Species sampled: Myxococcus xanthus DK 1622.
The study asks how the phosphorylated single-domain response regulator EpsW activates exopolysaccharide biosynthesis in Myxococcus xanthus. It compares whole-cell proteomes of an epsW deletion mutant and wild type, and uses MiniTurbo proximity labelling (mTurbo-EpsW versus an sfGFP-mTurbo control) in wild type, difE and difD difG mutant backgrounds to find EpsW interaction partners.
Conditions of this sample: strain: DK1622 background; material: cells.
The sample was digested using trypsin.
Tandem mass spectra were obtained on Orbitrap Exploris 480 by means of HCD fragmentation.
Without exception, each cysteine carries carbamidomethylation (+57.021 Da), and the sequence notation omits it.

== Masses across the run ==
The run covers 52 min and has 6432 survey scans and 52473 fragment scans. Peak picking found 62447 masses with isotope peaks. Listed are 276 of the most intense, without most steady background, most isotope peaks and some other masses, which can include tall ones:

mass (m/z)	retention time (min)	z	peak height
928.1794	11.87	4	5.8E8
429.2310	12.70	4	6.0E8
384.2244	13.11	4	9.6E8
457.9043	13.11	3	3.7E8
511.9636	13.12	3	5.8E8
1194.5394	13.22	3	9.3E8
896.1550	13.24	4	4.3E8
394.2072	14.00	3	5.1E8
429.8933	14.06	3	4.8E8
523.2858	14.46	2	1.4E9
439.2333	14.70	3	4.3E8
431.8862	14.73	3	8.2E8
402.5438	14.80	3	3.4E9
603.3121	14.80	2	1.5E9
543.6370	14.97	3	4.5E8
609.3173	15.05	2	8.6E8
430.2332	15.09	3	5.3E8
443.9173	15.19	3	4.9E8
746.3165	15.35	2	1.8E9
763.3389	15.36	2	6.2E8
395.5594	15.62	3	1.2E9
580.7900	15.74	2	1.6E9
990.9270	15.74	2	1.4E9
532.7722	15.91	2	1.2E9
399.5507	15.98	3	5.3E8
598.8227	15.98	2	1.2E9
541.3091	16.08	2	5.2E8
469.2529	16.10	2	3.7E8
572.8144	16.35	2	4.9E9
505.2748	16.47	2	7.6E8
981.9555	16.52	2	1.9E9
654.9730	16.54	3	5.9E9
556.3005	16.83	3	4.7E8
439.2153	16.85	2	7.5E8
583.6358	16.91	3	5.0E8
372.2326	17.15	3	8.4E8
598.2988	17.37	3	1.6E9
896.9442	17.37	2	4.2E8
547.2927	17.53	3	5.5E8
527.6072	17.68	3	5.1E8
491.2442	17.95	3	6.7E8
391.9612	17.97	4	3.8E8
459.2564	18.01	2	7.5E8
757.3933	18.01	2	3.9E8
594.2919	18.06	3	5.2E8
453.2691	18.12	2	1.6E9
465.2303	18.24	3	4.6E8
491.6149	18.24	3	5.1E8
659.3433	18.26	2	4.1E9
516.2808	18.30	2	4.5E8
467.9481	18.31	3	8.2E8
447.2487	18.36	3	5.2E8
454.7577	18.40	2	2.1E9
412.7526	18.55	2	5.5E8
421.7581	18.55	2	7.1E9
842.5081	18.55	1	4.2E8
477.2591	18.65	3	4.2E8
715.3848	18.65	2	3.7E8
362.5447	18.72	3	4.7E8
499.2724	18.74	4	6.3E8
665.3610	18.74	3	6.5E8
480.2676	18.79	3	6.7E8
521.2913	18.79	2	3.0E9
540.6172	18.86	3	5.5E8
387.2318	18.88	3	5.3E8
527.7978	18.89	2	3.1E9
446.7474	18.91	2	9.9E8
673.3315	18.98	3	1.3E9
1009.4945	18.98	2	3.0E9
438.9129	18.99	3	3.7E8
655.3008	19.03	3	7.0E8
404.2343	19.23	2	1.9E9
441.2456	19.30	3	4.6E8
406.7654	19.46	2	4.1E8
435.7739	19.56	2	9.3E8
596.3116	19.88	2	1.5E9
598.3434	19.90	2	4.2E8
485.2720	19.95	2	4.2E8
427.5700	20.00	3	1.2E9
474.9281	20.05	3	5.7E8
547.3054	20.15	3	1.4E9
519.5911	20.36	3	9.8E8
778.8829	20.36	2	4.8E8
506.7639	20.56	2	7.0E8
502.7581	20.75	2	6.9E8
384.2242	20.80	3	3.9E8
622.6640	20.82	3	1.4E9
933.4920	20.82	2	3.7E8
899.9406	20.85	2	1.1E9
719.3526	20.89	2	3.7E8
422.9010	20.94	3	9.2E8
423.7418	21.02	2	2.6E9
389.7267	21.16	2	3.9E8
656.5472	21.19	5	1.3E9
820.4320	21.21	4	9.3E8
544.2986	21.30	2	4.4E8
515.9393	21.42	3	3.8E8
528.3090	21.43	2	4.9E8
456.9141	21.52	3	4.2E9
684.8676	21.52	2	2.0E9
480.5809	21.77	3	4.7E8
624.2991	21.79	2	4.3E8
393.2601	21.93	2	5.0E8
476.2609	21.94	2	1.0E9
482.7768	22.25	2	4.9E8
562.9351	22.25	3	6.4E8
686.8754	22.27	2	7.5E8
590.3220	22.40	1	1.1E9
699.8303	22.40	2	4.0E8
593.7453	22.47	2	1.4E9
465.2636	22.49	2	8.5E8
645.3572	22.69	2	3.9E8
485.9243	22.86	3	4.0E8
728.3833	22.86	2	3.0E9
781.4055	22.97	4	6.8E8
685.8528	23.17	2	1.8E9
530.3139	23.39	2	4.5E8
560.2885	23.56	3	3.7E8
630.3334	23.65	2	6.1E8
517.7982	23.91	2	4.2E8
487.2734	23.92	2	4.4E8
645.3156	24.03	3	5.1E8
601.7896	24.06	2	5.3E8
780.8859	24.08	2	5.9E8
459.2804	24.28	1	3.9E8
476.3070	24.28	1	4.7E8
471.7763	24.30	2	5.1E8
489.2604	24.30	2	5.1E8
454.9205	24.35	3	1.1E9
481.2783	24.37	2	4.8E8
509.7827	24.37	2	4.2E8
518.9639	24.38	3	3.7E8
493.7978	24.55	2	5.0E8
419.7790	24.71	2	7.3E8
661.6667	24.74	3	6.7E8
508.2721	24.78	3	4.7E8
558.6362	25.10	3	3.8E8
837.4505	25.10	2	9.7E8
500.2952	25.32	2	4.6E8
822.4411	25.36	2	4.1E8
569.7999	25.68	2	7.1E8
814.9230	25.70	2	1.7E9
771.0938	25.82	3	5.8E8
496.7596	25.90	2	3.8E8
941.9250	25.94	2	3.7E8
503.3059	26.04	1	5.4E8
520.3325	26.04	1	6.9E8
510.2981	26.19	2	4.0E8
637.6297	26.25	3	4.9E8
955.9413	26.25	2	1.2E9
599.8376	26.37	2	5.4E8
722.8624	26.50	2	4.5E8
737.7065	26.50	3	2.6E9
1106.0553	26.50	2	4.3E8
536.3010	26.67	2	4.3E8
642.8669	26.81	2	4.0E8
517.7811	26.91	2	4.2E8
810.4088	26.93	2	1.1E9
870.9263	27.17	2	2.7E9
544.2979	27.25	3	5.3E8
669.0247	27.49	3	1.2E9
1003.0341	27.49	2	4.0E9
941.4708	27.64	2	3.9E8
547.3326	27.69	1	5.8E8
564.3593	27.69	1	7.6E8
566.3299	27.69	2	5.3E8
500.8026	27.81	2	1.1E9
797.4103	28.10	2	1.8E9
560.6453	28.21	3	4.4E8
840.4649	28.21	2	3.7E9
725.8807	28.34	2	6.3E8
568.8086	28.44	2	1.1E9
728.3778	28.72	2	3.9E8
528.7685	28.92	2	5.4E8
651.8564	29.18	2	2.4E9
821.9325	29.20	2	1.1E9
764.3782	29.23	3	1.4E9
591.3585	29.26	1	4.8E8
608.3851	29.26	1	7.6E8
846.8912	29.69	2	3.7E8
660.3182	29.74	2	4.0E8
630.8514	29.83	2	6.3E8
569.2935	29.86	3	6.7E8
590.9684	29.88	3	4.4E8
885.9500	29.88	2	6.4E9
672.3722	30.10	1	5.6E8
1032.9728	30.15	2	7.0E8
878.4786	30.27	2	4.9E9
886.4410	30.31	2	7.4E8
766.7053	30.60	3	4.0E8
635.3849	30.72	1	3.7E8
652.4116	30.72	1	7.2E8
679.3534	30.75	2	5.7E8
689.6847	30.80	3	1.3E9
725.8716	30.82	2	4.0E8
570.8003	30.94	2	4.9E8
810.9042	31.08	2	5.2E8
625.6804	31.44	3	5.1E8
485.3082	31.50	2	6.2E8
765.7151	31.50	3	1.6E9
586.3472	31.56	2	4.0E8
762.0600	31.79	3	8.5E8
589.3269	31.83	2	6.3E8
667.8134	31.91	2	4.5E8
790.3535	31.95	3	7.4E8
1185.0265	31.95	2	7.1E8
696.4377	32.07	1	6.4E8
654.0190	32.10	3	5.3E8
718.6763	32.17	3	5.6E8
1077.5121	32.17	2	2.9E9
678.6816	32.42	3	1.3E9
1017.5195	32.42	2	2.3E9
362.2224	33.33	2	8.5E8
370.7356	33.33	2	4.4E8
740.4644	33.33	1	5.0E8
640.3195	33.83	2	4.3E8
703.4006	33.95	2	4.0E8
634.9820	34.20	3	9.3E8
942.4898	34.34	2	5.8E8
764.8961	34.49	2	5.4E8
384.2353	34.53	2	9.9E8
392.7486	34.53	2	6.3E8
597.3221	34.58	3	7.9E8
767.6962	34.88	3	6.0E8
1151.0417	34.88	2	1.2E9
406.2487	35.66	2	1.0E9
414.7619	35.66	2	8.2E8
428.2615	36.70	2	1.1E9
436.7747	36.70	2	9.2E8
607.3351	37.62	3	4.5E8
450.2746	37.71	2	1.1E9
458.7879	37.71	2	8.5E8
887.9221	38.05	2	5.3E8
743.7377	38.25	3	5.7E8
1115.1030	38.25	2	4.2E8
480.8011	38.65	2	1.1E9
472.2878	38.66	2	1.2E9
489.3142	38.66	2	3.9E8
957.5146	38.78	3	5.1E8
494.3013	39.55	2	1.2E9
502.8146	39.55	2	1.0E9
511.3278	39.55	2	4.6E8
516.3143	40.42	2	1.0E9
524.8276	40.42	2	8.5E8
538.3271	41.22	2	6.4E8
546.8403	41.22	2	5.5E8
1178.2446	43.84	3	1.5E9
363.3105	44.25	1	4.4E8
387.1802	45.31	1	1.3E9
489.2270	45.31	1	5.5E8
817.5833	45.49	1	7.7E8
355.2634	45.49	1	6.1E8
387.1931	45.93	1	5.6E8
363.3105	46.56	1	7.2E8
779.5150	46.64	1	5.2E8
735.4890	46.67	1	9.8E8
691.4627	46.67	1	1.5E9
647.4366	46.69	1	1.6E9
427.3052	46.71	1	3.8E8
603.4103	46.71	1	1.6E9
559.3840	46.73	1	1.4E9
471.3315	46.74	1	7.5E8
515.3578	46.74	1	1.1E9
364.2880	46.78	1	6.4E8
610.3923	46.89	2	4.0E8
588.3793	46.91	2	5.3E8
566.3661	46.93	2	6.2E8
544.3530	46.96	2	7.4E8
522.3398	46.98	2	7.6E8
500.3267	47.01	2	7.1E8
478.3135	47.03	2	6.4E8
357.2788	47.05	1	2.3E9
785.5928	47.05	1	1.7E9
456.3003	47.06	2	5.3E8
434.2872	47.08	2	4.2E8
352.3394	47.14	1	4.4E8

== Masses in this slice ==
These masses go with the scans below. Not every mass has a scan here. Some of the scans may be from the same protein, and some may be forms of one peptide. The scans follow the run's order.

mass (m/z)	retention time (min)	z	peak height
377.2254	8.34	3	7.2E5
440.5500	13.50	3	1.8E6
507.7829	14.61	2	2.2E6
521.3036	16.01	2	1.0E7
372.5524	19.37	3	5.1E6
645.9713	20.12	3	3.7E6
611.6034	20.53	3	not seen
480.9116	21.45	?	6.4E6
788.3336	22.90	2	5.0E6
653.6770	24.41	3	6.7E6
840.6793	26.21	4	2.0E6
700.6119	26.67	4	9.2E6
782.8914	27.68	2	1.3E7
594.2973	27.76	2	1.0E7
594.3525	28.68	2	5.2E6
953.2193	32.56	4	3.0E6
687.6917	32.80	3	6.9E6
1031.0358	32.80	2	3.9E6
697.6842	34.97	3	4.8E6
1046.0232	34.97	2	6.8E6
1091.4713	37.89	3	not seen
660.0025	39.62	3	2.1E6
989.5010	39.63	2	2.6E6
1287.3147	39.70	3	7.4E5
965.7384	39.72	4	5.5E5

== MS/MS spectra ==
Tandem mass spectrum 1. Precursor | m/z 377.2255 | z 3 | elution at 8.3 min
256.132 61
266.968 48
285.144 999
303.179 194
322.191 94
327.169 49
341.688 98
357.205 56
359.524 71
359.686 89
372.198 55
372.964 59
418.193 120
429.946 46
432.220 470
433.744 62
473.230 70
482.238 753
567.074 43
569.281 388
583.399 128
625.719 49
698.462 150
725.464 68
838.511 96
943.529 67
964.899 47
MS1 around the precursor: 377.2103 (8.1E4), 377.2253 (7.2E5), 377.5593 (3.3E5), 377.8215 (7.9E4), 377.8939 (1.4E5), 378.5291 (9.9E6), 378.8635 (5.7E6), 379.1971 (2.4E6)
Peak labels: -
Top hit: no reliable match

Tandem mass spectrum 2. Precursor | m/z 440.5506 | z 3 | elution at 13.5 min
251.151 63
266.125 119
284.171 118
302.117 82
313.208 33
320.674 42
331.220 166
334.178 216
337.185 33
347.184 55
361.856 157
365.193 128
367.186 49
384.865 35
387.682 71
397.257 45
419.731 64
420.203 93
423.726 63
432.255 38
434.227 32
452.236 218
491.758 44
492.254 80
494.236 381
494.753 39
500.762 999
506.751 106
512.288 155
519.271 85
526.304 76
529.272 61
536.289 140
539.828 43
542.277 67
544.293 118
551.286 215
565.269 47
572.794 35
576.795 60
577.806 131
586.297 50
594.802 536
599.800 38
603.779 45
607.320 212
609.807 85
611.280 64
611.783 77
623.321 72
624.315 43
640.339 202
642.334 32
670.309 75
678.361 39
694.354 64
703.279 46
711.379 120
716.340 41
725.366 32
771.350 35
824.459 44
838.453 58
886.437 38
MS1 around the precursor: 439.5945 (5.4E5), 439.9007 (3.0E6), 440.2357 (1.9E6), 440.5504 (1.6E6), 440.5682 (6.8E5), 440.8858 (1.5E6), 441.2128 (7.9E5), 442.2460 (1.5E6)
Peak labels: y9++ = 500.762 | y11++ = 594.802 | y8++ = 452.236 | y9+++ = 334.178 | y10++ = 551.286 | y2 = 331.220 | b3-H2O = 302.117 | y9-NH3++ = 492.254 | y10-H2O++ = 542.277 | y7++ = 423.726 | y6++ = 367.186 | y9-H2O++ = 491.758 | y8-NH3 = 886.437 | y2-H2O = 313.208
Top hit: MSTPGLSAEDRR
Confidence: very strong, 99%
Alternative assignments: none
Probably co-isolated: HQVELANELHK/3 at m/z 439.90, with b2 = 266.125 | y2 = 284.171 | b3 = 365.193 | y3 = 397.257 | b4 = 494.236 | b5 = 607.320 | y5 = 640.339 | b6 = 678.361 | y6 = 711.379 | y7 = 824.459

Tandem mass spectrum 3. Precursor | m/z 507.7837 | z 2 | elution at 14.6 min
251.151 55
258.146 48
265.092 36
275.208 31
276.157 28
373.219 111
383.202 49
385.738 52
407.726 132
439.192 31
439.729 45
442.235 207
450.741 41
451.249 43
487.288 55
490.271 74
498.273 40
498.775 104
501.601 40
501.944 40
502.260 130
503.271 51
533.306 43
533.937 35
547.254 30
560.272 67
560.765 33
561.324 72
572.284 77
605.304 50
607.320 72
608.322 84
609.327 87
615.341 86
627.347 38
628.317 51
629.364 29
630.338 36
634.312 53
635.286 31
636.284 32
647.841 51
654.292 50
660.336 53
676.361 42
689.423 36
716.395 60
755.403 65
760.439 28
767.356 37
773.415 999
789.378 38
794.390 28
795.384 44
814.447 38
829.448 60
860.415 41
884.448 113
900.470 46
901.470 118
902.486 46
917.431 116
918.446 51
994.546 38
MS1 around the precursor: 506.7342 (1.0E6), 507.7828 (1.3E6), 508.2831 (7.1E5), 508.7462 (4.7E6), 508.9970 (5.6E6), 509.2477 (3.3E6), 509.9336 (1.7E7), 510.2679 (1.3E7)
Peak labels: y7 = 773.415 | y8-H2O++ = 442.235 | y4 = 502.260 | y8 = 901.470 | y8-NH3 = 884.448 | y3 = 373.219 | parent-H2O++ = 498.775 | y5 = 615.341 | y7-H2O = 755.403 | y6 = 716.395
Top hit: IQGTLETRP
Confidence: very strong, 99%
Alternative assignments: none

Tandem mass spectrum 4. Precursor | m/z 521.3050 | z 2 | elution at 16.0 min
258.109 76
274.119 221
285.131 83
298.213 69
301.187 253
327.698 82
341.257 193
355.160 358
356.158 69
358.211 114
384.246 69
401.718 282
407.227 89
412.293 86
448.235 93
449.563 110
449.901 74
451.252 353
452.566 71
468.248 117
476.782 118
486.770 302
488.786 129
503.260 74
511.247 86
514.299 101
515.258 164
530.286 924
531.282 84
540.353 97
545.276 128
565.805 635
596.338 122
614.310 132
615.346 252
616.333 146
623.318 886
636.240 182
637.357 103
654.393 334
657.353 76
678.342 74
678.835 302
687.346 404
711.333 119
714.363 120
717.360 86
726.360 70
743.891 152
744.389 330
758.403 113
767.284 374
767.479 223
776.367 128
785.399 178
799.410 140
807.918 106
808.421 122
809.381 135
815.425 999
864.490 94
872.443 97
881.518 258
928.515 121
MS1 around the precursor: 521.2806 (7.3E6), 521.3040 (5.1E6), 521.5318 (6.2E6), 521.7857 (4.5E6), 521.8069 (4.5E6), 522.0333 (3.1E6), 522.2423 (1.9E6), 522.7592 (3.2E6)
Peak labels: y8 = 815.425 | y7 = 744.389 | y6 = 615.346 | y9 = 928.515 | y3 = 358.211 | y5 = 514.299 | b3 = 298.213
Top hit: LLAETGVNPK
Confidence: strong, 90%
Alternative assignments: none

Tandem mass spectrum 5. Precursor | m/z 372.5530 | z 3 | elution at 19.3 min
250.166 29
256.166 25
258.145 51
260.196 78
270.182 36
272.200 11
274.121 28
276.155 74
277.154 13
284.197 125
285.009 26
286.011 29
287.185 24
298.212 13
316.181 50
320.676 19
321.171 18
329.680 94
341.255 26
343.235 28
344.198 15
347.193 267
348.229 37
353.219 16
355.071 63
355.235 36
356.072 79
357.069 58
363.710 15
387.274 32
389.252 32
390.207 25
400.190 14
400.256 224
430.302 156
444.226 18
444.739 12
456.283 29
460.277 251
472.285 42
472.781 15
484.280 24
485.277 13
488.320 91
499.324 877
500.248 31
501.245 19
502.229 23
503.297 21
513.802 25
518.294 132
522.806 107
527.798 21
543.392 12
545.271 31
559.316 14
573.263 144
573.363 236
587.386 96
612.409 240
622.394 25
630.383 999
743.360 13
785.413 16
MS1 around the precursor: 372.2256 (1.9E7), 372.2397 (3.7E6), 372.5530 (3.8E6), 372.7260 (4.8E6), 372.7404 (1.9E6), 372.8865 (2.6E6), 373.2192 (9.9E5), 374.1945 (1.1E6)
Peak labels: y4 = 430.302 | b5 = 573.263 | y9++ = 522.806 | y2 = 260.196 | y8++ = 472.285 | a5 = 545.271 | y9-H2O++ = 513.802 | b4 = 444.226 | b9++ = 485.277 | b7 = 743.360 | y5 = 543.392 | y5++ = 272.200
Top hit: ATRDELGLLK
Confidence: strong, 90%
Alternative assignments: none

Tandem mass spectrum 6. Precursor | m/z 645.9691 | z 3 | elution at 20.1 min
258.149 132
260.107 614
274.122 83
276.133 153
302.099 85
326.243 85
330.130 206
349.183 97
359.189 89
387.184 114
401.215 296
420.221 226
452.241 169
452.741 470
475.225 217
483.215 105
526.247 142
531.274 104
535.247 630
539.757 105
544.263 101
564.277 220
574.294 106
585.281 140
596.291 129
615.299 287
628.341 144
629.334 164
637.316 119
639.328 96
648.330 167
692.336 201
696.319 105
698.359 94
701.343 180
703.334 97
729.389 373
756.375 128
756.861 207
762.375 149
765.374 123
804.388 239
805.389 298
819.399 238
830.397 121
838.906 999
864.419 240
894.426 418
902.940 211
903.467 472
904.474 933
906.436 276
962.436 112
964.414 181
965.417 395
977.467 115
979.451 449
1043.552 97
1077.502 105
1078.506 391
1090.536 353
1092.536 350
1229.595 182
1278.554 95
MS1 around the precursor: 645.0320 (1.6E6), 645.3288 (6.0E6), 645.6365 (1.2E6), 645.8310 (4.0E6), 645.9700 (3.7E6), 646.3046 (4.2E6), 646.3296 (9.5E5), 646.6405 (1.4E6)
Peak labels: y14++ = 838.906 | b2 = 260.107 | y8 = 979.451 | y15-NH3++ = 894.426 | y9 = 1092.536 | y3 = 401.215 | y10++ = 615.299 | y7 = 864.419 | y4 = 564.277 | y15++ = 902.940 | y13-NH3++ = 756.861 | y5 = 692.336 | y10 = 1229.595 | y12++ = 701.343 | y13-H2O++ = 756.375 | y13++ = 765.374 | y14-NH3++ = 830.397
Top hit: MQFQTAHIDTAQYPER
Confidence: very strong, 99%
Alternative assignments: none
Probably co-isolated: VLLCTEVGGEGR/2 at m/z 645.33, with b3 = 326.243 | y5 = 475.225 | y6 = 574.294 | y7 = 703.334 | y8 = 804.388 | y9 = 964.414 | y10 = 1077.502

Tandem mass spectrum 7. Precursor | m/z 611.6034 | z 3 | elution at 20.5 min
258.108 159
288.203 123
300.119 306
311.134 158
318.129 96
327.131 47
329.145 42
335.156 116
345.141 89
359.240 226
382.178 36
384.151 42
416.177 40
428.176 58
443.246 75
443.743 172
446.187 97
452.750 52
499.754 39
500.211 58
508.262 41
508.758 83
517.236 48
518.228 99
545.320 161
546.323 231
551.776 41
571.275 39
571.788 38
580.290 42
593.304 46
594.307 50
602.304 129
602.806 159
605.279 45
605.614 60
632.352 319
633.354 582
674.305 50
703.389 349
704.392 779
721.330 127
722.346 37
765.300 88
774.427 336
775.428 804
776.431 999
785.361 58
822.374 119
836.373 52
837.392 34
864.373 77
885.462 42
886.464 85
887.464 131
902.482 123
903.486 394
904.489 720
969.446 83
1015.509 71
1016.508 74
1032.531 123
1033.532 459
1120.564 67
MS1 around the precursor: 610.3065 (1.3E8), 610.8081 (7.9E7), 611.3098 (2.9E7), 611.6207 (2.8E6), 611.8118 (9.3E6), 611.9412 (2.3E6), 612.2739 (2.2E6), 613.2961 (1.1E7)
Peak labels: y6 = 721.330 | y7 = 822.374 | b6 = 765.300 | y8 = 969.446 | b7 = 864.373 | parent-H2O+++ = 605.614 | a7 = 836.373 | b5 = 605.279
Top hit: TRMESCVFTGCDLTR
Confidence: strong, 90%
Alternative assignments: none
Probably co-isolated: TSEQAASWALR/2 at m/z 610.31, with y2 = 288.203 | b3 = 318.129 | y3 = 359.240 | b4 = 446.187 | y4 = 545.320 | y5 = 632.352 | y6 = 703.389 | y7 = 774.427 | y8 = 902.482

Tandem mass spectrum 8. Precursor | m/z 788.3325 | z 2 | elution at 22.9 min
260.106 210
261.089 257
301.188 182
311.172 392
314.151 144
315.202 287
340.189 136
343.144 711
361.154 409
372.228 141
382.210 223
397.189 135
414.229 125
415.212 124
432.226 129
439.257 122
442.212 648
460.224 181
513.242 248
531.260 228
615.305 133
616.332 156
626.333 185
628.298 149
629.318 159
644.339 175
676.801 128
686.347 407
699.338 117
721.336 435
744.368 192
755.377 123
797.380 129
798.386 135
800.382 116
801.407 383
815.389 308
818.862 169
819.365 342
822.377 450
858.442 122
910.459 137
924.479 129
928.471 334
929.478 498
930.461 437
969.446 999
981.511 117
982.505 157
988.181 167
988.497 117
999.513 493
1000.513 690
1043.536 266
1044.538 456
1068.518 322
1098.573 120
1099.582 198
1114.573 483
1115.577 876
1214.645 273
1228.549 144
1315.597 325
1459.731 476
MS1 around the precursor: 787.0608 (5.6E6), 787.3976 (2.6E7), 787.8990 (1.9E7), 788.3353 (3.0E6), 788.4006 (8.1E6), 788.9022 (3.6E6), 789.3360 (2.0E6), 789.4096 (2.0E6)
Relative to scan 7, this peptide measures about 257.14 Da lighter. The peaks in common include that scan's y6, y7 and y8.
Peak labels: y8 = 969.446 | y7 = 822.377 | y6 = 721.336 | y11 = 1315.597 | y9 = 1068.518 | b2 = 261.089 | y10 = 1228.549 | y3-NH3 = 372.228
Top hit: MESCVFTGCDLTR
Confidence: very strong, 99%
Alternative assignments: none

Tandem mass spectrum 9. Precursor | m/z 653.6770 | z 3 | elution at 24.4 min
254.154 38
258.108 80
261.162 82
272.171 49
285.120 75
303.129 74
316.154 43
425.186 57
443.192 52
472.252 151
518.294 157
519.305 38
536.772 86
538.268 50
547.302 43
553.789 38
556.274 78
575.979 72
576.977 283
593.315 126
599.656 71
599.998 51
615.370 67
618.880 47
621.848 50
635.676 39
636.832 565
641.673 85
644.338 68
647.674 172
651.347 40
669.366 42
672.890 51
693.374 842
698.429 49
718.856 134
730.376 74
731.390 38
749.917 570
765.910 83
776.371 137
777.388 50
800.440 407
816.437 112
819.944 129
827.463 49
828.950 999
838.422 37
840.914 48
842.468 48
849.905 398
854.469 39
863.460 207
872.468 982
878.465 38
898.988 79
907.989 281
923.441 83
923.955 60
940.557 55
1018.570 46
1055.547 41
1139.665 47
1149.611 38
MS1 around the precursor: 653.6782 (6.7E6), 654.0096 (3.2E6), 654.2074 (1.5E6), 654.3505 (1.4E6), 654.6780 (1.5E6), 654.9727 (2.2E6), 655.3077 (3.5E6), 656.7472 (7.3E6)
Peak labels: y15++ = 828.950 | y16++ = 872.468 | y12++ = 693.374 | y13++ = 749.917 | y11++ = 636.832 | y14++ = 800.440 | y17++ = 907.989 | y16-H2O++ = 863.460 | parent-H2O+++ = 647.674 | y4 = 518.294 | y8++ = 472.252 | y15-H2O++ = 819.944 | y10++ = 593.315 | y9++ = 536.772 | y17-H2O++ = 898.988 | b7-H2O = 556.274 | b4-H2O = 285.120 | y6 = 730.376 | b4 = 303.129 | b6-H2O = 443.192 | b12-H2O = 1055.547
Top hit: GSASGTLLSIEGRPDLTER
Confidence: very strong, 99%
Alternative assignments: none

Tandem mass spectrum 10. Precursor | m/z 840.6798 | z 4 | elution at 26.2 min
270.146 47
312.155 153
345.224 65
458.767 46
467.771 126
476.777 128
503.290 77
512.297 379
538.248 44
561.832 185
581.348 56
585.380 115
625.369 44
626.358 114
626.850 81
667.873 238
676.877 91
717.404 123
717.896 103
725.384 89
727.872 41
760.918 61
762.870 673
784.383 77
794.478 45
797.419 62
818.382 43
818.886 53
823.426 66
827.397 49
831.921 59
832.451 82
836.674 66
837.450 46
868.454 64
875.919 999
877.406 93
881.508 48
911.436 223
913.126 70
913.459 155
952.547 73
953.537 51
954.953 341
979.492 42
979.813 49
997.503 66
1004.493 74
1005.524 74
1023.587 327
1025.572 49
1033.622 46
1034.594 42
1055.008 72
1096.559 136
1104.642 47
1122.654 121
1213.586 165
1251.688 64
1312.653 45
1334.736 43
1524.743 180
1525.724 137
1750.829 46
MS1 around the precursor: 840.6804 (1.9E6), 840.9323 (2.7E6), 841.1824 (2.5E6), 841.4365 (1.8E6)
Peak labels: y16++ = 875.919 | y14++ = 762.870 | b11++ = 512.297 | y18++ = 954.953 | b11 = 1023.587 | b14-H2O++ = 667.873 | y17++ = 911.436 | b12++ = 561.832 | y14 = 1524.743 | y11 = 1213.586 | int(PDV) = 312.155 | b10++ = 476.777 | b10-H2O++ = 467.771 | b15-H2O++ = 717.404 | b12 = 1122.654 | b13++ = 626.358 | b15-NH3++ = 717.896 | b14++ = 676.877 | b11-H2O++ = 503.290 | y19++ = 1004.493 | b10 = 952.547 | y20++ = 1055.008 | y9 = 997.503 | y3 = 345.224 | b13 = 1251.688 | y7 = 797.419 | b16-H2O++ = 760.918 | y5 = 581.348 | y15-NH3++ = 818.886 | y15++ = 827.397 | b9 = 881.508 | b12-H2O = 1104.642 | y16 = 1750.829 | y12 = 1312.653 | b8 = 794.478 | int(PEPDV) = 538.248 | b14-H2O = 1334.736 | y15-H2O++ = 818.382 | y9-H2O = 979.492
Top hit: ELGVKPAVSAAVETVSAPEPDVSEEASEHVVAR
Confidence: very strong, 99%
Alternative assignments: none

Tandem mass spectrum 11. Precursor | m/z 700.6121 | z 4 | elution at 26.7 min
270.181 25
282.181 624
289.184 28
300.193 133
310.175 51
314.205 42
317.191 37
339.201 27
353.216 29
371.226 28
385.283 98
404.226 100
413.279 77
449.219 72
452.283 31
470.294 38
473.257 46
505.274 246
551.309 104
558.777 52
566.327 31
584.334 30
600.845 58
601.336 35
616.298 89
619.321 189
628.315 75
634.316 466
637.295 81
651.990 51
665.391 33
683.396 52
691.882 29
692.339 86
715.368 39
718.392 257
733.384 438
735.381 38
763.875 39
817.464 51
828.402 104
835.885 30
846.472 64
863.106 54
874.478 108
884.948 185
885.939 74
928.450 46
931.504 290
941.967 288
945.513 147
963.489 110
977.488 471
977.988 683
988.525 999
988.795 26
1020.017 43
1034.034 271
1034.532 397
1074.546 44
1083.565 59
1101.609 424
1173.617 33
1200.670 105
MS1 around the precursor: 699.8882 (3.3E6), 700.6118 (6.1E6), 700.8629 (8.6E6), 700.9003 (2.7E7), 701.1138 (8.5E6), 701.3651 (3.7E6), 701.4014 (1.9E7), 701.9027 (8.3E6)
Peak labels: b17++ isotope = 977.988 | b17++ = 977.488 | y6 = 634.316 | y7 = 733.384 | b18++ isotope = 1034.532 | b16++ = 941.967 | b18++ = 1034.034 | y5 = 505.274 | b15++ = 884.948 | b14++ = 828.402 | y4 = 404.226 | b16+++ = 628.315 | y8 = 846.472 | b19++ = 1083.565 | y23+++ = 863.106 | b17+++ = 651.990 | a3 = 314.205 | y7-H2O = 715.368 | y3 = 317.191
Top hit: VLERPEFEGTRPDELNALVETSAAR
Confidence: strong, 90%
Alternative assignments: none
Probably co-isolated: VTVIGGGVVGLCAAK/2 at m/z 700.90, with b3 = 300.193 | b4 = 413.279 | y4 = 449.219 | b5 = 470.294 | y6 = 619.321 | y7 = 718.392 | y8 = 817.464 | y9 = 874.478 | y10 = 931.504 | y11 = 988.525 | y12 = 1101.609 | y13 = 1200.670

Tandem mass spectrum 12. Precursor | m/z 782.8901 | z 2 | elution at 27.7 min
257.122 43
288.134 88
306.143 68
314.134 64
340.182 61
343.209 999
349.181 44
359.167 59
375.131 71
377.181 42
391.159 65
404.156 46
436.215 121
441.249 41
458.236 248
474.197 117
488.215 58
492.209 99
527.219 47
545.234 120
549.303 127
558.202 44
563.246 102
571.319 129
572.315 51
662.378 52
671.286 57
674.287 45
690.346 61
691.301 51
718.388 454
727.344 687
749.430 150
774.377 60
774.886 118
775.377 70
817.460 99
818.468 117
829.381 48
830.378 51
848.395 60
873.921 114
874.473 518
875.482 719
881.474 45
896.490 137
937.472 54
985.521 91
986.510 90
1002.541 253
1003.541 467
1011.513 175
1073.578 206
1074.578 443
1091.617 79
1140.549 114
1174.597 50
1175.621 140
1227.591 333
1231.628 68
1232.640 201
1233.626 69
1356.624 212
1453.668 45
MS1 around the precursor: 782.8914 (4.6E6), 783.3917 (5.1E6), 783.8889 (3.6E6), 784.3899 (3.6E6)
Peak labels: y3 = 343.209 | y8 = 874.473 | y6 = 718.388 | y9 = 1002.541 | y4 = 458.236 | y10 = 1073.578 | y5 = 571.319 | b6-H2O = 545.234 | b5-H2O = 474.197 | b6 = 563.246 | b5 = 492.209 | y7 = 817.460 | y9-NH3 = 985.521 | a3 = 306.143 | y12 = 1231.628 | b4 = 391.159 | parent-NH3++ = 774.377 | b7 = 691.301 | b9-NH3 = 830.378 | b9-H2O = 829.381 | b7-NH3 = 674.287 | int(AQG) = 257.122 | int(FGTA) = 377.181
Top hit: ADFGTAQGVFIDPAR
Confidence: very strong, 99%
Alternative assignments: none

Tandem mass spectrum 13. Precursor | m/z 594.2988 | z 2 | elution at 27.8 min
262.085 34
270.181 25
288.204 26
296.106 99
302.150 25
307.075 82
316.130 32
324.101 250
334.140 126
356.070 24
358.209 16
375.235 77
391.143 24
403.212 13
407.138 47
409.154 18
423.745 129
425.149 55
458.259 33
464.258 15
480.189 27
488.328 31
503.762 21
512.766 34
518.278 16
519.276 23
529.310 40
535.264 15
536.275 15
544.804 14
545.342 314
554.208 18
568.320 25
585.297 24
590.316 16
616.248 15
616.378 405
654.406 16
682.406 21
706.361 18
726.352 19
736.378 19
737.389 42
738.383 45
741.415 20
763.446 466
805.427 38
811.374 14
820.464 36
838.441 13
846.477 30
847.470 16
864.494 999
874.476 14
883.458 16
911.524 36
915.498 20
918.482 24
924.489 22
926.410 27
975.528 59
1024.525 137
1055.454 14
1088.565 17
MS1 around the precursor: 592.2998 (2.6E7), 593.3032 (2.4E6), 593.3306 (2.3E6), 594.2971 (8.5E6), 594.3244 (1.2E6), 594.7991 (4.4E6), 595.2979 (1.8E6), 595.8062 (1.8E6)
Peak labels: y8 = 864.494 | y7 = 763.446 | y6 = 616.378 | y5 = 545.342 | b2 = 324.101 | y9 = 1024.525 | y8-H2O++ = 423.745 | a2 = 296.106 | y3 = 375.235 | b3 = 425.149 | b3-H2O = 407.138 | int(CT) = 262.085 | y9++ = 512.766 | y8-H2O = 846.477 | int(CTFA) = 480.189 | y2 = 288.204 | int(CTF-H2O) = 391.143 | parent-H2O++ = 585.297 | y9-H2O++ = 503.762 | int(CTF) = 409.154 | b4-H2O = 554.208 | y3-NH3 = 358.209 | y8-NH3 = 847.470
Top hit: YCTFAGLSLR
Confidence: very strong, 99%
Alternative assignments: none

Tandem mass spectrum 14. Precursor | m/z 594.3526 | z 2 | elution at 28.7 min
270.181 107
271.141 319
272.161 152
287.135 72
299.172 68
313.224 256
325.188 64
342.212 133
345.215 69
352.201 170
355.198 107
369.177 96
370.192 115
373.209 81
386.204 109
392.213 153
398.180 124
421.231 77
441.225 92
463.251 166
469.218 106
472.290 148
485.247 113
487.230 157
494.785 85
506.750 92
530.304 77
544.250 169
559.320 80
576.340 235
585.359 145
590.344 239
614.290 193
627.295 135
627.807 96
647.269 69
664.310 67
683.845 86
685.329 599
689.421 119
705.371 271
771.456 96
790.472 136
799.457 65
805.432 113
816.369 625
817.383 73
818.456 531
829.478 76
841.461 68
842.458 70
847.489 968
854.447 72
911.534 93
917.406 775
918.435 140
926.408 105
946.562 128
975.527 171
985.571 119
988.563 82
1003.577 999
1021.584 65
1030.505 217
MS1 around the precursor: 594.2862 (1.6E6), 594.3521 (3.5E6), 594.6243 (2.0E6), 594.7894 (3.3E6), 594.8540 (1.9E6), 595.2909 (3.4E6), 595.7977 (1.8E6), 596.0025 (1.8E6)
Peak labels: y11 = 1003.577 | y9 = 847.489 | y6 = 576.340 | y5 = 463.251 | y4 = 392.213 | int(GTL) = 272.161 | parent-H2O++ = 585.359 | y8 = 790.472 | y10 = 946.562 | y7 = 689.421 | y11-H2O = 985.571 | int(IGV) = 270.181 | y9-H2O = 829.478 | y7++ = 345.215
Top hit: AIGVGTLLASASK
Confidence: very strong, 99%
Alternative assignments: none

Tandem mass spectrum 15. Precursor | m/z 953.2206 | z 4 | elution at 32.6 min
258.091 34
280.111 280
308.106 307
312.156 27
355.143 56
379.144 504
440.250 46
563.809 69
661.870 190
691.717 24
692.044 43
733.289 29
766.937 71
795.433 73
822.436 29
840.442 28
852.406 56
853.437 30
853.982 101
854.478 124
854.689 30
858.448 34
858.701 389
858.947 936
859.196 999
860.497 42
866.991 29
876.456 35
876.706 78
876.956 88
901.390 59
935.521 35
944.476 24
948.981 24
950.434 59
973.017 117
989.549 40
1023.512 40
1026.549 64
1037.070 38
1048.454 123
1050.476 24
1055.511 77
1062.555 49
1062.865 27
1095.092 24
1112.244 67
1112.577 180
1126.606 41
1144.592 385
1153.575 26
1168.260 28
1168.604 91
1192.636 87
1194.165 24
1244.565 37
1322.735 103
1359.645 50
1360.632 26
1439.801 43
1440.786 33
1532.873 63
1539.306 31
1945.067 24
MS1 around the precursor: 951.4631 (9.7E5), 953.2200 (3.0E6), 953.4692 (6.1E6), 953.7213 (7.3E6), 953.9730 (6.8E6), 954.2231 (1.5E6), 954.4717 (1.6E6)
Peak labels: b3 = 379.144 | y31+++ = 1144.592 | b2 = 308.106 | a2 = 280.111 | y12++ = 661.870 | y30+++ isotope = 1112.577 | y18++ = 973.017 | y12 = 1322.735 | y32+++ isotope = 1168.604 | y22++ = 1192.636 | y22+++ = 795.433 | y14++ = 766.937 | y10++ = 563.809 | y30+++ = 1112.244 | y28+++ = 1026.549 | y14 = 1532.873 | int(PPC) = 355.143 | int(PVDK) = 440.250 | y8 = 860.497 | y10 = 1126.606 | y9 = 989.549 | y19++ = 1037.070 | b22++ = 1244.565 | int(PC) = 258.091 | y16-NH3++ = 858.448 | y28++ = 1539.306 | y16++ = 866.991 | b6 = 733.289 | y32+++ = 1168.260 | int(PVD) = 312.156 | y19+++ = 691.717 | parent-NH3++++ = 948.981 | y18 = 1945.067
Top hit: CFAPPCPTYNAFPVDKPDAEPIPVHELELSAVTK
Confidence: strong, 90%
Alternative assignments: none

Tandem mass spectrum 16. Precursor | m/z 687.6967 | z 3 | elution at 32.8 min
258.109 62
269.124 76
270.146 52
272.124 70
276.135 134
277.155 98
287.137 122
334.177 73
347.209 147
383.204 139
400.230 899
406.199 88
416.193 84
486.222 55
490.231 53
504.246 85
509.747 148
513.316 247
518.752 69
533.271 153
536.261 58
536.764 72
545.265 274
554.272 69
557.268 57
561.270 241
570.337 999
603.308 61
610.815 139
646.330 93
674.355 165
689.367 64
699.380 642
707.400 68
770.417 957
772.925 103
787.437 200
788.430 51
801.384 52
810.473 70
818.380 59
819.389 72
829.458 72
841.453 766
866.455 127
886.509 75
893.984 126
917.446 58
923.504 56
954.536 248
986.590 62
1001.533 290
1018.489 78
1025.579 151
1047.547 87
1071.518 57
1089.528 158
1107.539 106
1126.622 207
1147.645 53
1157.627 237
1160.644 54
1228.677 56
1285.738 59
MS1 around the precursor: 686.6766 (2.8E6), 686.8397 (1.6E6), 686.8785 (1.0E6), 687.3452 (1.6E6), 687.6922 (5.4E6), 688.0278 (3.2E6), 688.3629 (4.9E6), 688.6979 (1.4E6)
Peak labels: y5 = 570.337 | y7 = 770.417 | y3 = 400.230 | y8 = 841.453 | y6 = 699.380 | y9 = 954.536 | y4 = 513.316 | y11 = 1126.622 | b11-H2O = 1089.528 | b5 = 533.271 | y10 = 1025.579 | y3-NH3 = 383.204 | b3 = 287.137 | b11 = 1107.539 | b4-H2O = 416.193 | b10-H2O = 1018.489 | b3-H2O = 269.124 | int(SFV) = 334.177 | int(AAE) = 272.124 | int(AEG) = 258.109 | b9-H2O = 917.446
Top hit: AQSFVSESVTALAAEGLPQR
Confidence: strong, 90%
Alternative assignments: none

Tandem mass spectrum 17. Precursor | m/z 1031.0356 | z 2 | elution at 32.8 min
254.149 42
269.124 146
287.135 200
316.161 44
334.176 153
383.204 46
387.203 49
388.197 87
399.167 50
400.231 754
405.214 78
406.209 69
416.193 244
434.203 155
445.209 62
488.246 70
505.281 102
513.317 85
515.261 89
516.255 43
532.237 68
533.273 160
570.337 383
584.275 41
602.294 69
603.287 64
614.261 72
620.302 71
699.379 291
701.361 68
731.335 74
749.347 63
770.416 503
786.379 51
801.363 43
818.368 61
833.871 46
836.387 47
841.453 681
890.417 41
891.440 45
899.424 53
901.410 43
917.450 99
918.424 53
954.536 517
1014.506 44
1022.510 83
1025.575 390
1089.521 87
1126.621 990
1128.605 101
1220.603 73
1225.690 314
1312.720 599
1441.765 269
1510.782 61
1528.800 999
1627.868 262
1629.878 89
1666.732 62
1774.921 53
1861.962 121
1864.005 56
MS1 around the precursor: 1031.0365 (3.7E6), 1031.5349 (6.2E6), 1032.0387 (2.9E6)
The same neutral mass as scan 16, at another charge and at about the same time. Shared peaks include that scan's y4, y5, y6, y7, y8, y9, y10 and y11.
Peak labels: y15 = 1528.800 | y11 = 1126.621 | y3 = 400.231 | y8 = 841.453 | y13 = 1312.720 | y9 = 954.536 | y7 = 770.416 | y10 = 1025.575 | y5 = 570.337 | y12 = 1225.690 | y6 = 699.379 | y14 = 1441.765 | y16 = 1627.868 | b4-H2O = 416.193 | b3 = 287.135 | b5 = 533.273 | b4 = 434.203 | int(SFV) = 334.176 | b3-H2O = 269.124 | y18 = 1861.962 | a5 = 505.281 | b5-H2O = 515.261 | b11-H2O = 1089.521 | y4 = 513.317 | b7-H2O = 731.335 | b6 = 620.302 | a4 = 406.209 | b6-H2O = 602.294 | b7 = 749.347 | b8-H2O = 818.368 | y15-H2O = 1510.782 | b9-NH3 = 918.424 | y17 = 1774.921 | b8 = 836.387 | y3-NH3 = 383.204
Top hit: AQSFVSESVTALAAEGLPQR
Confidence: very strong, 99%
Alternative assignments: none

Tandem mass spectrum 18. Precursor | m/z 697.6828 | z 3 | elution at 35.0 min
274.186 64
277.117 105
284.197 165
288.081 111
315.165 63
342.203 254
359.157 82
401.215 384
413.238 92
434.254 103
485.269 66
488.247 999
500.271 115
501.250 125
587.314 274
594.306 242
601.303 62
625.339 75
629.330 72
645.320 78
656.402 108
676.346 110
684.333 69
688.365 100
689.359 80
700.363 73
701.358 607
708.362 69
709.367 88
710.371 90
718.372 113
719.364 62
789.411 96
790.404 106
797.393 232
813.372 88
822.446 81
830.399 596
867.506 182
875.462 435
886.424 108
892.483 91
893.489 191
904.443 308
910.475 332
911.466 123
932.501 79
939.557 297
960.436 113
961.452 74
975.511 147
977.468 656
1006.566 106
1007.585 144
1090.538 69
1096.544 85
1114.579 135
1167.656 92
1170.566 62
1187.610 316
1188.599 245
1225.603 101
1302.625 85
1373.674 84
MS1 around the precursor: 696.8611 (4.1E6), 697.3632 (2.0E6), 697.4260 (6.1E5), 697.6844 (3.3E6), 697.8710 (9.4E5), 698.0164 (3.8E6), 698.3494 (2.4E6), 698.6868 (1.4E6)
Peak labels: y4 = 488.247 | y8 = 977.468 | y6 = 701.358 | y7 = 830.399 | y3 = 401.215 | y10 = 1187.610 | b9 = 904.443 | y5 = 587.314 | int(LVE) = 342.203 | y10++ = 594.306 | b3 = 284.197 | b11 = 1114.579 | b5 = 500.271 | b7 = 718.372 | y8-NH3 = 960.436 | b9-H2O = 886.424 | int(FE) = 277.117 | b8 = 789.411 | b4 = 413.238 | y7-NH3 = 813.372 | y11 = 1302.625 | y12 = 1373.674 | b7-H2O = 700.363 | b6-H2O = 629.330 | y6-NH3 = 684.333 | y9 = 1090.538 | y10-NH3 = 1170.566
Top hit: ALVESFAADPLFENVSPER
Confidence: very strong, 99%
Alternative assignments: none

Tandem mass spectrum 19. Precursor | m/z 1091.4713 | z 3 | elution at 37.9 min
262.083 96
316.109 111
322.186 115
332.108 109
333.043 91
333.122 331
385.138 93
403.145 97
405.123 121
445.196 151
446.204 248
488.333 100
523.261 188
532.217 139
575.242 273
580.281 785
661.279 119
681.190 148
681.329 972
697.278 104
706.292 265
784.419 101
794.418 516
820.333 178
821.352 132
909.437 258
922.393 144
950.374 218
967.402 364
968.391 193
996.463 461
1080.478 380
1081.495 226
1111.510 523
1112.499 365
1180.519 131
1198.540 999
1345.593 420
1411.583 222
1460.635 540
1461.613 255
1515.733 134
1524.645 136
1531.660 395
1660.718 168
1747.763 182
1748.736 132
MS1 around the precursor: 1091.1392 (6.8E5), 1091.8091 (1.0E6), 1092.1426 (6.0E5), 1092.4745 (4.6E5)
Peak labels: y11 = 1198.540 | y6 = 681.329 | y5 = 580.281 | y13 = 1460.635 | y10 = 1111.510 | y7 = 794.418 | y9 = 996.463 | y12 = 1345.593 | y14 = 1531.660 | b9 = 1080.478 | b8 = 967.402 | b3 = 333.122 | b5 = 575.242 | b6 = 706.292 | y8 = 909.437 | y26-NH3++ = 1461.613 | b4 = 446.204 | b12 = 1411.583 | b8-NH3 = 950.374 | y4 = 523.261 | y16 = 1747.763 | b7 = 820.333 | y15 = 1660.718 | y17-NH3++ = 922.393 | b13 = 1524.645 | y11-H2O = 1180.519 | int(SDSD) = 405.123 | y2 = 322.186 | int(DTD) = 332.108 | int(SEAD) = 403.145 | b2 = 262.083
Top hit: CTALEMNFIDTDLSEADFSDSDITGSNFR at M+1
Confidence: very strong, 99%
Alternative assignments: none

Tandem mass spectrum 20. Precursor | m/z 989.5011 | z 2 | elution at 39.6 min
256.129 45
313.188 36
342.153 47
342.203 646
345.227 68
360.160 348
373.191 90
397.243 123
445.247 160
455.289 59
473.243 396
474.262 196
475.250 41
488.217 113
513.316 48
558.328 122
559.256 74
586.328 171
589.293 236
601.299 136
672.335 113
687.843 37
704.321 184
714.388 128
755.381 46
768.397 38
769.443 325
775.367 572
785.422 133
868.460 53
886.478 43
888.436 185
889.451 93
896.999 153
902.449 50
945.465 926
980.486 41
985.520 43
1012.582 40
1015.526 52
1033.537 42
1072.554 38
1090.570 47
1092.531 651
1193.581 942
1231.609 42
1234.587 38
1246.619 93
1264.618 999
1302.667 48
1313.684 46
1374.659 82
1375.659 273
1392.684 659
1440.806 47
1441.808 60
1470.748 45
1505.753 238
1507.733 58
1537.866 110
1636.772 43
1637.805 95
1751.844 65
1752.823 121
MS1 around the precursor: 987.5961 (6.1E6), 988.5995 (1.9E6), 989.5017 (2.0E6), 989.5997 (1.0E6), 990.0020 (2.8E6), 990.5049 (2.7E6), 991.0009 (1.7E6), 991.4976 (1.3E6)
Peak labels: y12 = 1264.618 | y11 = 1193.581 | y9 = 945.465 | y13 = 1392.684 | y10 = 1092.531 | b3 = 342.203 | y7 = 775.367 | b4 = 473.243 | int(LDM) = 360.160 | y13-NH3 = 1375.659 | y14 = 1505.753 | y5 = 589.293 | y4 = 474.262 | y8 = 888.436 | y6 = 704.321 | b5 = 586.328 | a4 = 445.247 | b7 = 785.422 | b6 = 714.388 | a5 = 558.328 | int(DMLQ) = 488.217 | y12-H2O = 1246.619 | int(MLQ) = 373.191 | y13-H2O = 1374.659 | y3 = 345.227 | y16 = 1751.844 | b8-H2O = 868.460 | b9-H2O = 1015.526 | b10 = 1090.570 | b8 = 886.478 | b9 = 1033.537 | parent-H2O++ = 980.486 | b10-H2O = 1072.554 | b7-NH3 = 768.397 | y13-H2O++ = 687.843 | int(LQA) = 313.188
Top hit: ILDMLQATFGLADDEVAR
Confidence: very strong, 99%
Alternative assignments: none

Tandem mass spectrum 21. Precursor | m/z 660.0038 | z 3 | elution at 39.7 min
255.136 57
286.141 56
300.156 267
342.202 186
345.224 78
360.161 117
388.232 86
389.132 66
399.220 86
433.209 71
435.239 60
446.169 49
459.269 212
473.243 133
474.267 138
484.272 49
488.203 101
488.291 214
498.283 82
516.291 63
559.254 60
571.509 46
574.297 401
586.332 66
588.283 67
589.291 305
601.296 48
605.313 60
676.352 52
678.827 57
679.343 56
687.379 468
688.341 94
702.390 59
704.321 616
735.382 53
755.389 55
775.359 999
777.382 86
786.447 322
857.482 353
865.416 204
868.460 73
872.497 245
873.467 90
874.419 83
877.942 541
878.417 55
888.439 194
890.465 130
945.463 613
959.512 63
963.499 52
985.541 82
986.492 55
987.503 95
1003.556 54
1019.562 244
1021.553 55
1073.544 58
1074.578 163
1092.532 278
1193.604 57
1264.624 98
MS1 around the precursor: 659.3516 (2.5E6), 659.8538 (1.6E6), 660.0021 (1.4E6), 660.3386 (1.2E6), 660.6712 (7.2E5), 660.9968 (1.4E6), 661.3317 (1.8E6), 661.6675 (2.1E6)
The same neutral mass as scan 20, at another charge and at about the same time. The peaks in common include scan 20's y4, y5, y6, y7, y8, y9, y10 and y12.
Peak labels: y7 = 775.359 | y6 = 704.321 | y9 = 945.463 | y5 = 589.291 | y10 = 1092.532 | int(LAD) = 300.156 | y8 = 888.439 | b3 = 342.202 | y4 = 474.267 | b4 = 473.243 | int(LDM) = 360.161 | y12 = 1264.624 | y3 = 345.224 | b8-H2O = 868.460 | y11-H2O++ = 588.283 | b5 = 586.332 | b10-NH3 = 1073.544 | y5-H2O++ = 286.141
Top hit: ILDMLQATFGLADDEVAR
Confidence: very strong, 99%
Alternative assignments: none
Probably co-isolated: MLVTAYADMQAVIDAVNR/3 at m/z 661.00, with y3 = 388.232 | y4 = 459.269 | y5 = 574.297 | b6 = 679.343 | y6 = 687.379 | y7 = 786.447 | y8 = 857.482 | b8 = 865.416 | y9 = 985.541

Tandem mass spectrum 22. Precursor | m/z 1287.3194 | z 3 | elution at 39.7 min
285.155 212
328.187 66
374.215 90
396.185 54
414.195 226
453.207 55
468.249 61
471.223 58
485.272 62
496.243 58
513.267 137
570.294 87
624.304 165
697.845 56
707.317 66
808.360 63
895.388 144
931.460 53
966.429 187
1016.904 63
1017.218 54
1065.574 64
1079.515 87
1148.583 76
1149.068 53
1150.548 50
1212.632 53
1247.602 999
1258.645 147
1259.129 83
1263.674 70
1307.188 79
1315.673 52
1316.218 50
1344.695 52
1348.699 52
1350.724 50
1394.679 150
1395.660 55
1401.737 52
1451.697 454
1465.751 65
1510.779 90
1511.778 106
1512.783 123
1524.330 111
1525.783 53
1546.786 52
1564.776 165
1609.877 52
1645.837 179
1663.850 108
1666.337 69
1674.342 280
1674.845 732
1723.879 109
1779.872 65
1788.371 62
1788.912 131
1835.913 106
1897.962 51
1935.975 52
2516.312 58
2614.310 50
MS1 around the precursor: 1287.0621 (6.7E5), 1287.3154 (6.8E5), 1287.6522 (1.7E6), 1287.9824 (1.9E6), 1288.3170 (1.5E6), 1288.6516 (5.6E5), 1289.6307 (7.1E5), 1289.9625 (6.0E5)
Peak labels: y12 = 1247.602 | b16-NH3 = 1674.845 | y14 = 1451.697 | y32++ = 1674.342 | b4 = 414.195 | b3 = 285.155 | y9 = 966.429 | y31++ = 1645.837 | y12++ = 624.304 | y15 = 1564.776 | y13 = 1394.679 | y24++ = 1258.645 | y8 = 895.388 | b5 = 513.267 | y33++ = 1723.879 | y16 = 1663.850 | y18 = 1835.913 | y3 = 374.215 | y10 = 1079.515 | b6 = 570.294 | b25++ = 1307.188 | b22++ = 1148.583 | int(VEV) = 328.187 | y6 = 707.317 | y34-NH3++ = 1779.872 | y7 = 808.360 | a5 = 485.272 | y34++ = 1788.371 | b5-NH3 = 496.243 | y4-H2O = 471.223 | y13++ = 697.845 | b4-H2O = 396.185 | b9 = 931.460 | b13 = 1344.695 | y29++ = 1546.786 | y11 = 1150.548
Top hit: GQVEVGPTYQTALPHIYAVGDVIGFPALASTSMDQAR
Confidence: very strong, 99%
Alternative assignments: none

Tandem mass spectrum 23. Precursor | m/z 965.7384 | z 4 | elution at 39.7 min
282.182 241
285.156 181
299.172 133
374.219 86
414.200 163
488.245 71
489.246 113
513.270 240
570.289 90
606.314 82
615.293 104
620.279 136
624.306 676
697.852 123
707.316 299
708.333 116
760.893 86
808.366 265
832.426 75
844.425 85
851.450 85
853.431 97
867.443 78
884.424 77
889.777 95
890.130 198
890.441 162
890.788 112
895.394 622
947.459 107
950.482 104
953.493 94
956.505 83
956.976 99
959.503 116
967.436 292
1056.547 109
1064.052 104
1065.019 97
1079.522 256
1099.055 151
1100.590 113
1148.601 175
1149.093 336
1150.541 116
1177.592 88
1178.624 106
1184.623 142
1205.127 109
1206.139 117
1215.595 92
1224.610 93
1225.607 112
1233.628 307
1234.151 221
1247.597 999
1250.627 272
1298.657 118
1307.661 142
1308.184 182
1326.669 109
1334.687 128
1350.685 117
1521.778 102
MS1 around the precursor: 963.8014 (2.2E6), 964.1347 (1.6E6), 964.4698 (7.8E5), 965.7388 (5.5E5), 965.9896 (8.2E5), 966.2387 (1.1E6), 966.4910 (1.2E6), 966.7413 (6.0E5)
Same neutral mass as scan 22, at another charge and at about the same time. Shared peaks include scan 22's y6, y7, y8, y10, y11, y12, y12++ and y13++.
Peak labels: y12 = 1247.597 | y12++ = 624.306 | y8 = 895.394 | b24++ = 1233.628 | y6 = 707.316 | y7 = 808.366 | y10 = 1079.522 | int(ALP) = 282.182 | b5 = 513.270 | b3 = 285.156 | b22++ = 1148.601 | b4 = 414.200 | b21++ = 1099.055 | y5 = 620.279 | y13++ = 697.852 | b25-NH3++ = 1298.657 | y26++ = 1350.685 | y11 = 1150.541 | y4 = 489.246 | y35+++ = 1225.607 | b13-H2O = 1326.669 | b23++ = 1205.127 | y12-H2O++ = 615.293 | b24-H2O++ = 1224.610 | b6 = 570.289 | y3 = 374.219 | y16++ = 832.426
Top hit: GQVEVGPTYQTALPHIYAVGDVIGFPALASTSMDQAR
Confidence: very strong, 99%
Alternative assignments: none

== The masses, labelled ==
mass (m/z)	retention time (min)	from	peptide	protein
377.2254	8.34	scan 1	not assigned	-
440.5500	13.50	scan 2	MSTPGLSAEDRR	SEC-C motif domain protein (Q1D0Y3)
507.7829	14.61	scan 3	IQGTLETRP	Lipoprotein (Q1DFQ7)
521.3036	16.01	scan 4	LLAETGVNPK	Methyltransferase domain-containing protein (Q1CZL8)
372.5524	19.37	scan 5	ATRDELGLLK	Co-chaperone DjlA N-terminal domain-containing protein (Q1CZQ9)
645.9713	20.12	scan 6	MQFQTAHIDTAQYPER	Methyltransferase domain-containing protein (Q1CZL8)
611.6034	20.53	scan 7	TRMESCVFTGCDLTR	Pentapeptide repeat domain protein (Q1D649)
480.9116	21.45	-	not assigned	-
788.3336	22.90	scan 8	MESCVFTGCDLTR	Pentapeptide repeat domain protein (Q1D649)
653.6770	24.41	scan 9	GSASGTLLSIEGRPDLTER	Methyltransferase domain-containing protein (Q1CZL8)
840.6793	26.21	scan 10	ELGVKPAVSAAVETVSAPEPDVSEEASEHVVAR	Methyltransferase domain-containing protein (Q1CZL8)
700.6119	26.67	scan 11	VLERPEFEGTRPDELNALVETSAAR	Co-chaperone DjlA N-terminal domain-containing protein (Q1CZQ9)
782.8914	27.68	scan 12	ADFGTAQGVFIDPAR	Pentapeptide repeat domain protein (Q1D649)
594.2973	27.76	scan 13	YCTFAGLSLR	Pentapeptide repeat domain protein (Q1D649)
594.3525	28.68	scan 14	AIGVGTLLASASK	SEC-C motif domain protein (Q1D0Y3)
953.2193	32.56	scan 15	CFAPPCPTYNAFPVDKPDAEPIPVHELELSAVTK	Lipoprotein (Q1DFQ7)
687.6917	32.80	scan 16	AQSFVSESVTALAAEGLPQR	Co-chaperone DjlA N-terminal domain-containing protein (Q1CZQ9)
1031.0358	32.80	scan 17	AQSFVSESVTALAAEGLPQR	Co-chaperone DjlA N-terminal domain-containing protein (Q1CZQ9)
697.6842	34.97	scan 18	ALVESFAADPLFENVSPER	Co-chaperone DjlA N-terminal domain-containing protein (Q1CZQ9)
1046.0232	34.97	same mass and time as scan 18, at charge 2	ALVESFAADPLFENVSPER	Co-chaperone DjlA N-terminal domain-containing protein (Q1CZQ9)
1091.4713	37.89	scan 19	CTALEMNFIDTDLSEADFSDSDITGSNFR at M+1	Pentapeptide repeat domain protein (Q1D649)
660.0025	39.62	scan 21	ILDMLQATFGLADDEVAR	Co-chaperone DjlA N-terminal domain-containing protein (Q1CZQ9)
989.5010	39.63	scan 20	ILDMLQATFGLADDEVAR	Co-chaperone DjlA N-terminal domain-containing protein (Q1CZQ9)
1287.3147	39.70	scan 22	GQVEVGPTYQTALPHIYAVGDVIGFPALASTSMDQAR	sthA
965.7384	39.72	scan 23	GQVEVGPTYQTALPHIYAVGDVIGFPALASTSMDQAR	sthA

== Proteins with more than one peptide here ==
- Scans 2 and 14: 2 peptides of SEC-C motif domain protein (MXAN_5551, Q1D0Y3). These scans cover residues 149-173 of its 441 residues.
- Scans 3 and 15: 2 peptides of Lipoprotein (MXAN_0235, Q1DFQ7). These scans cover residues 73-106 and 127-135 of its 153 residues.
- Scans 4, 6, 9 and 10: 4 peptides of Methyltransferase domain-containing protein (MXAN_6020, Q1CZL8). These scans cover residues 45-63, 76-91, 216-225 and 229-261 of its 261 residues.
- Scans 5, 11, 16, 17, 18, 20 and 21: 5 peptides of Co-chaperone DjlA N-terminal domain-containing protein (MXAN_5979, Q1CZQ9). These scans cover residues 43-67, 108-117, 176-214 and 252-269 of its 274 residues.
- Scans 7, 8, 12, 13 and 19: 5 peptides of Pentapeptide repeat domain protein (MXAN_3687, Q1D649). These scans cover residues 50-64, 105-114, 121-149 and 156-170 of its 212 residues.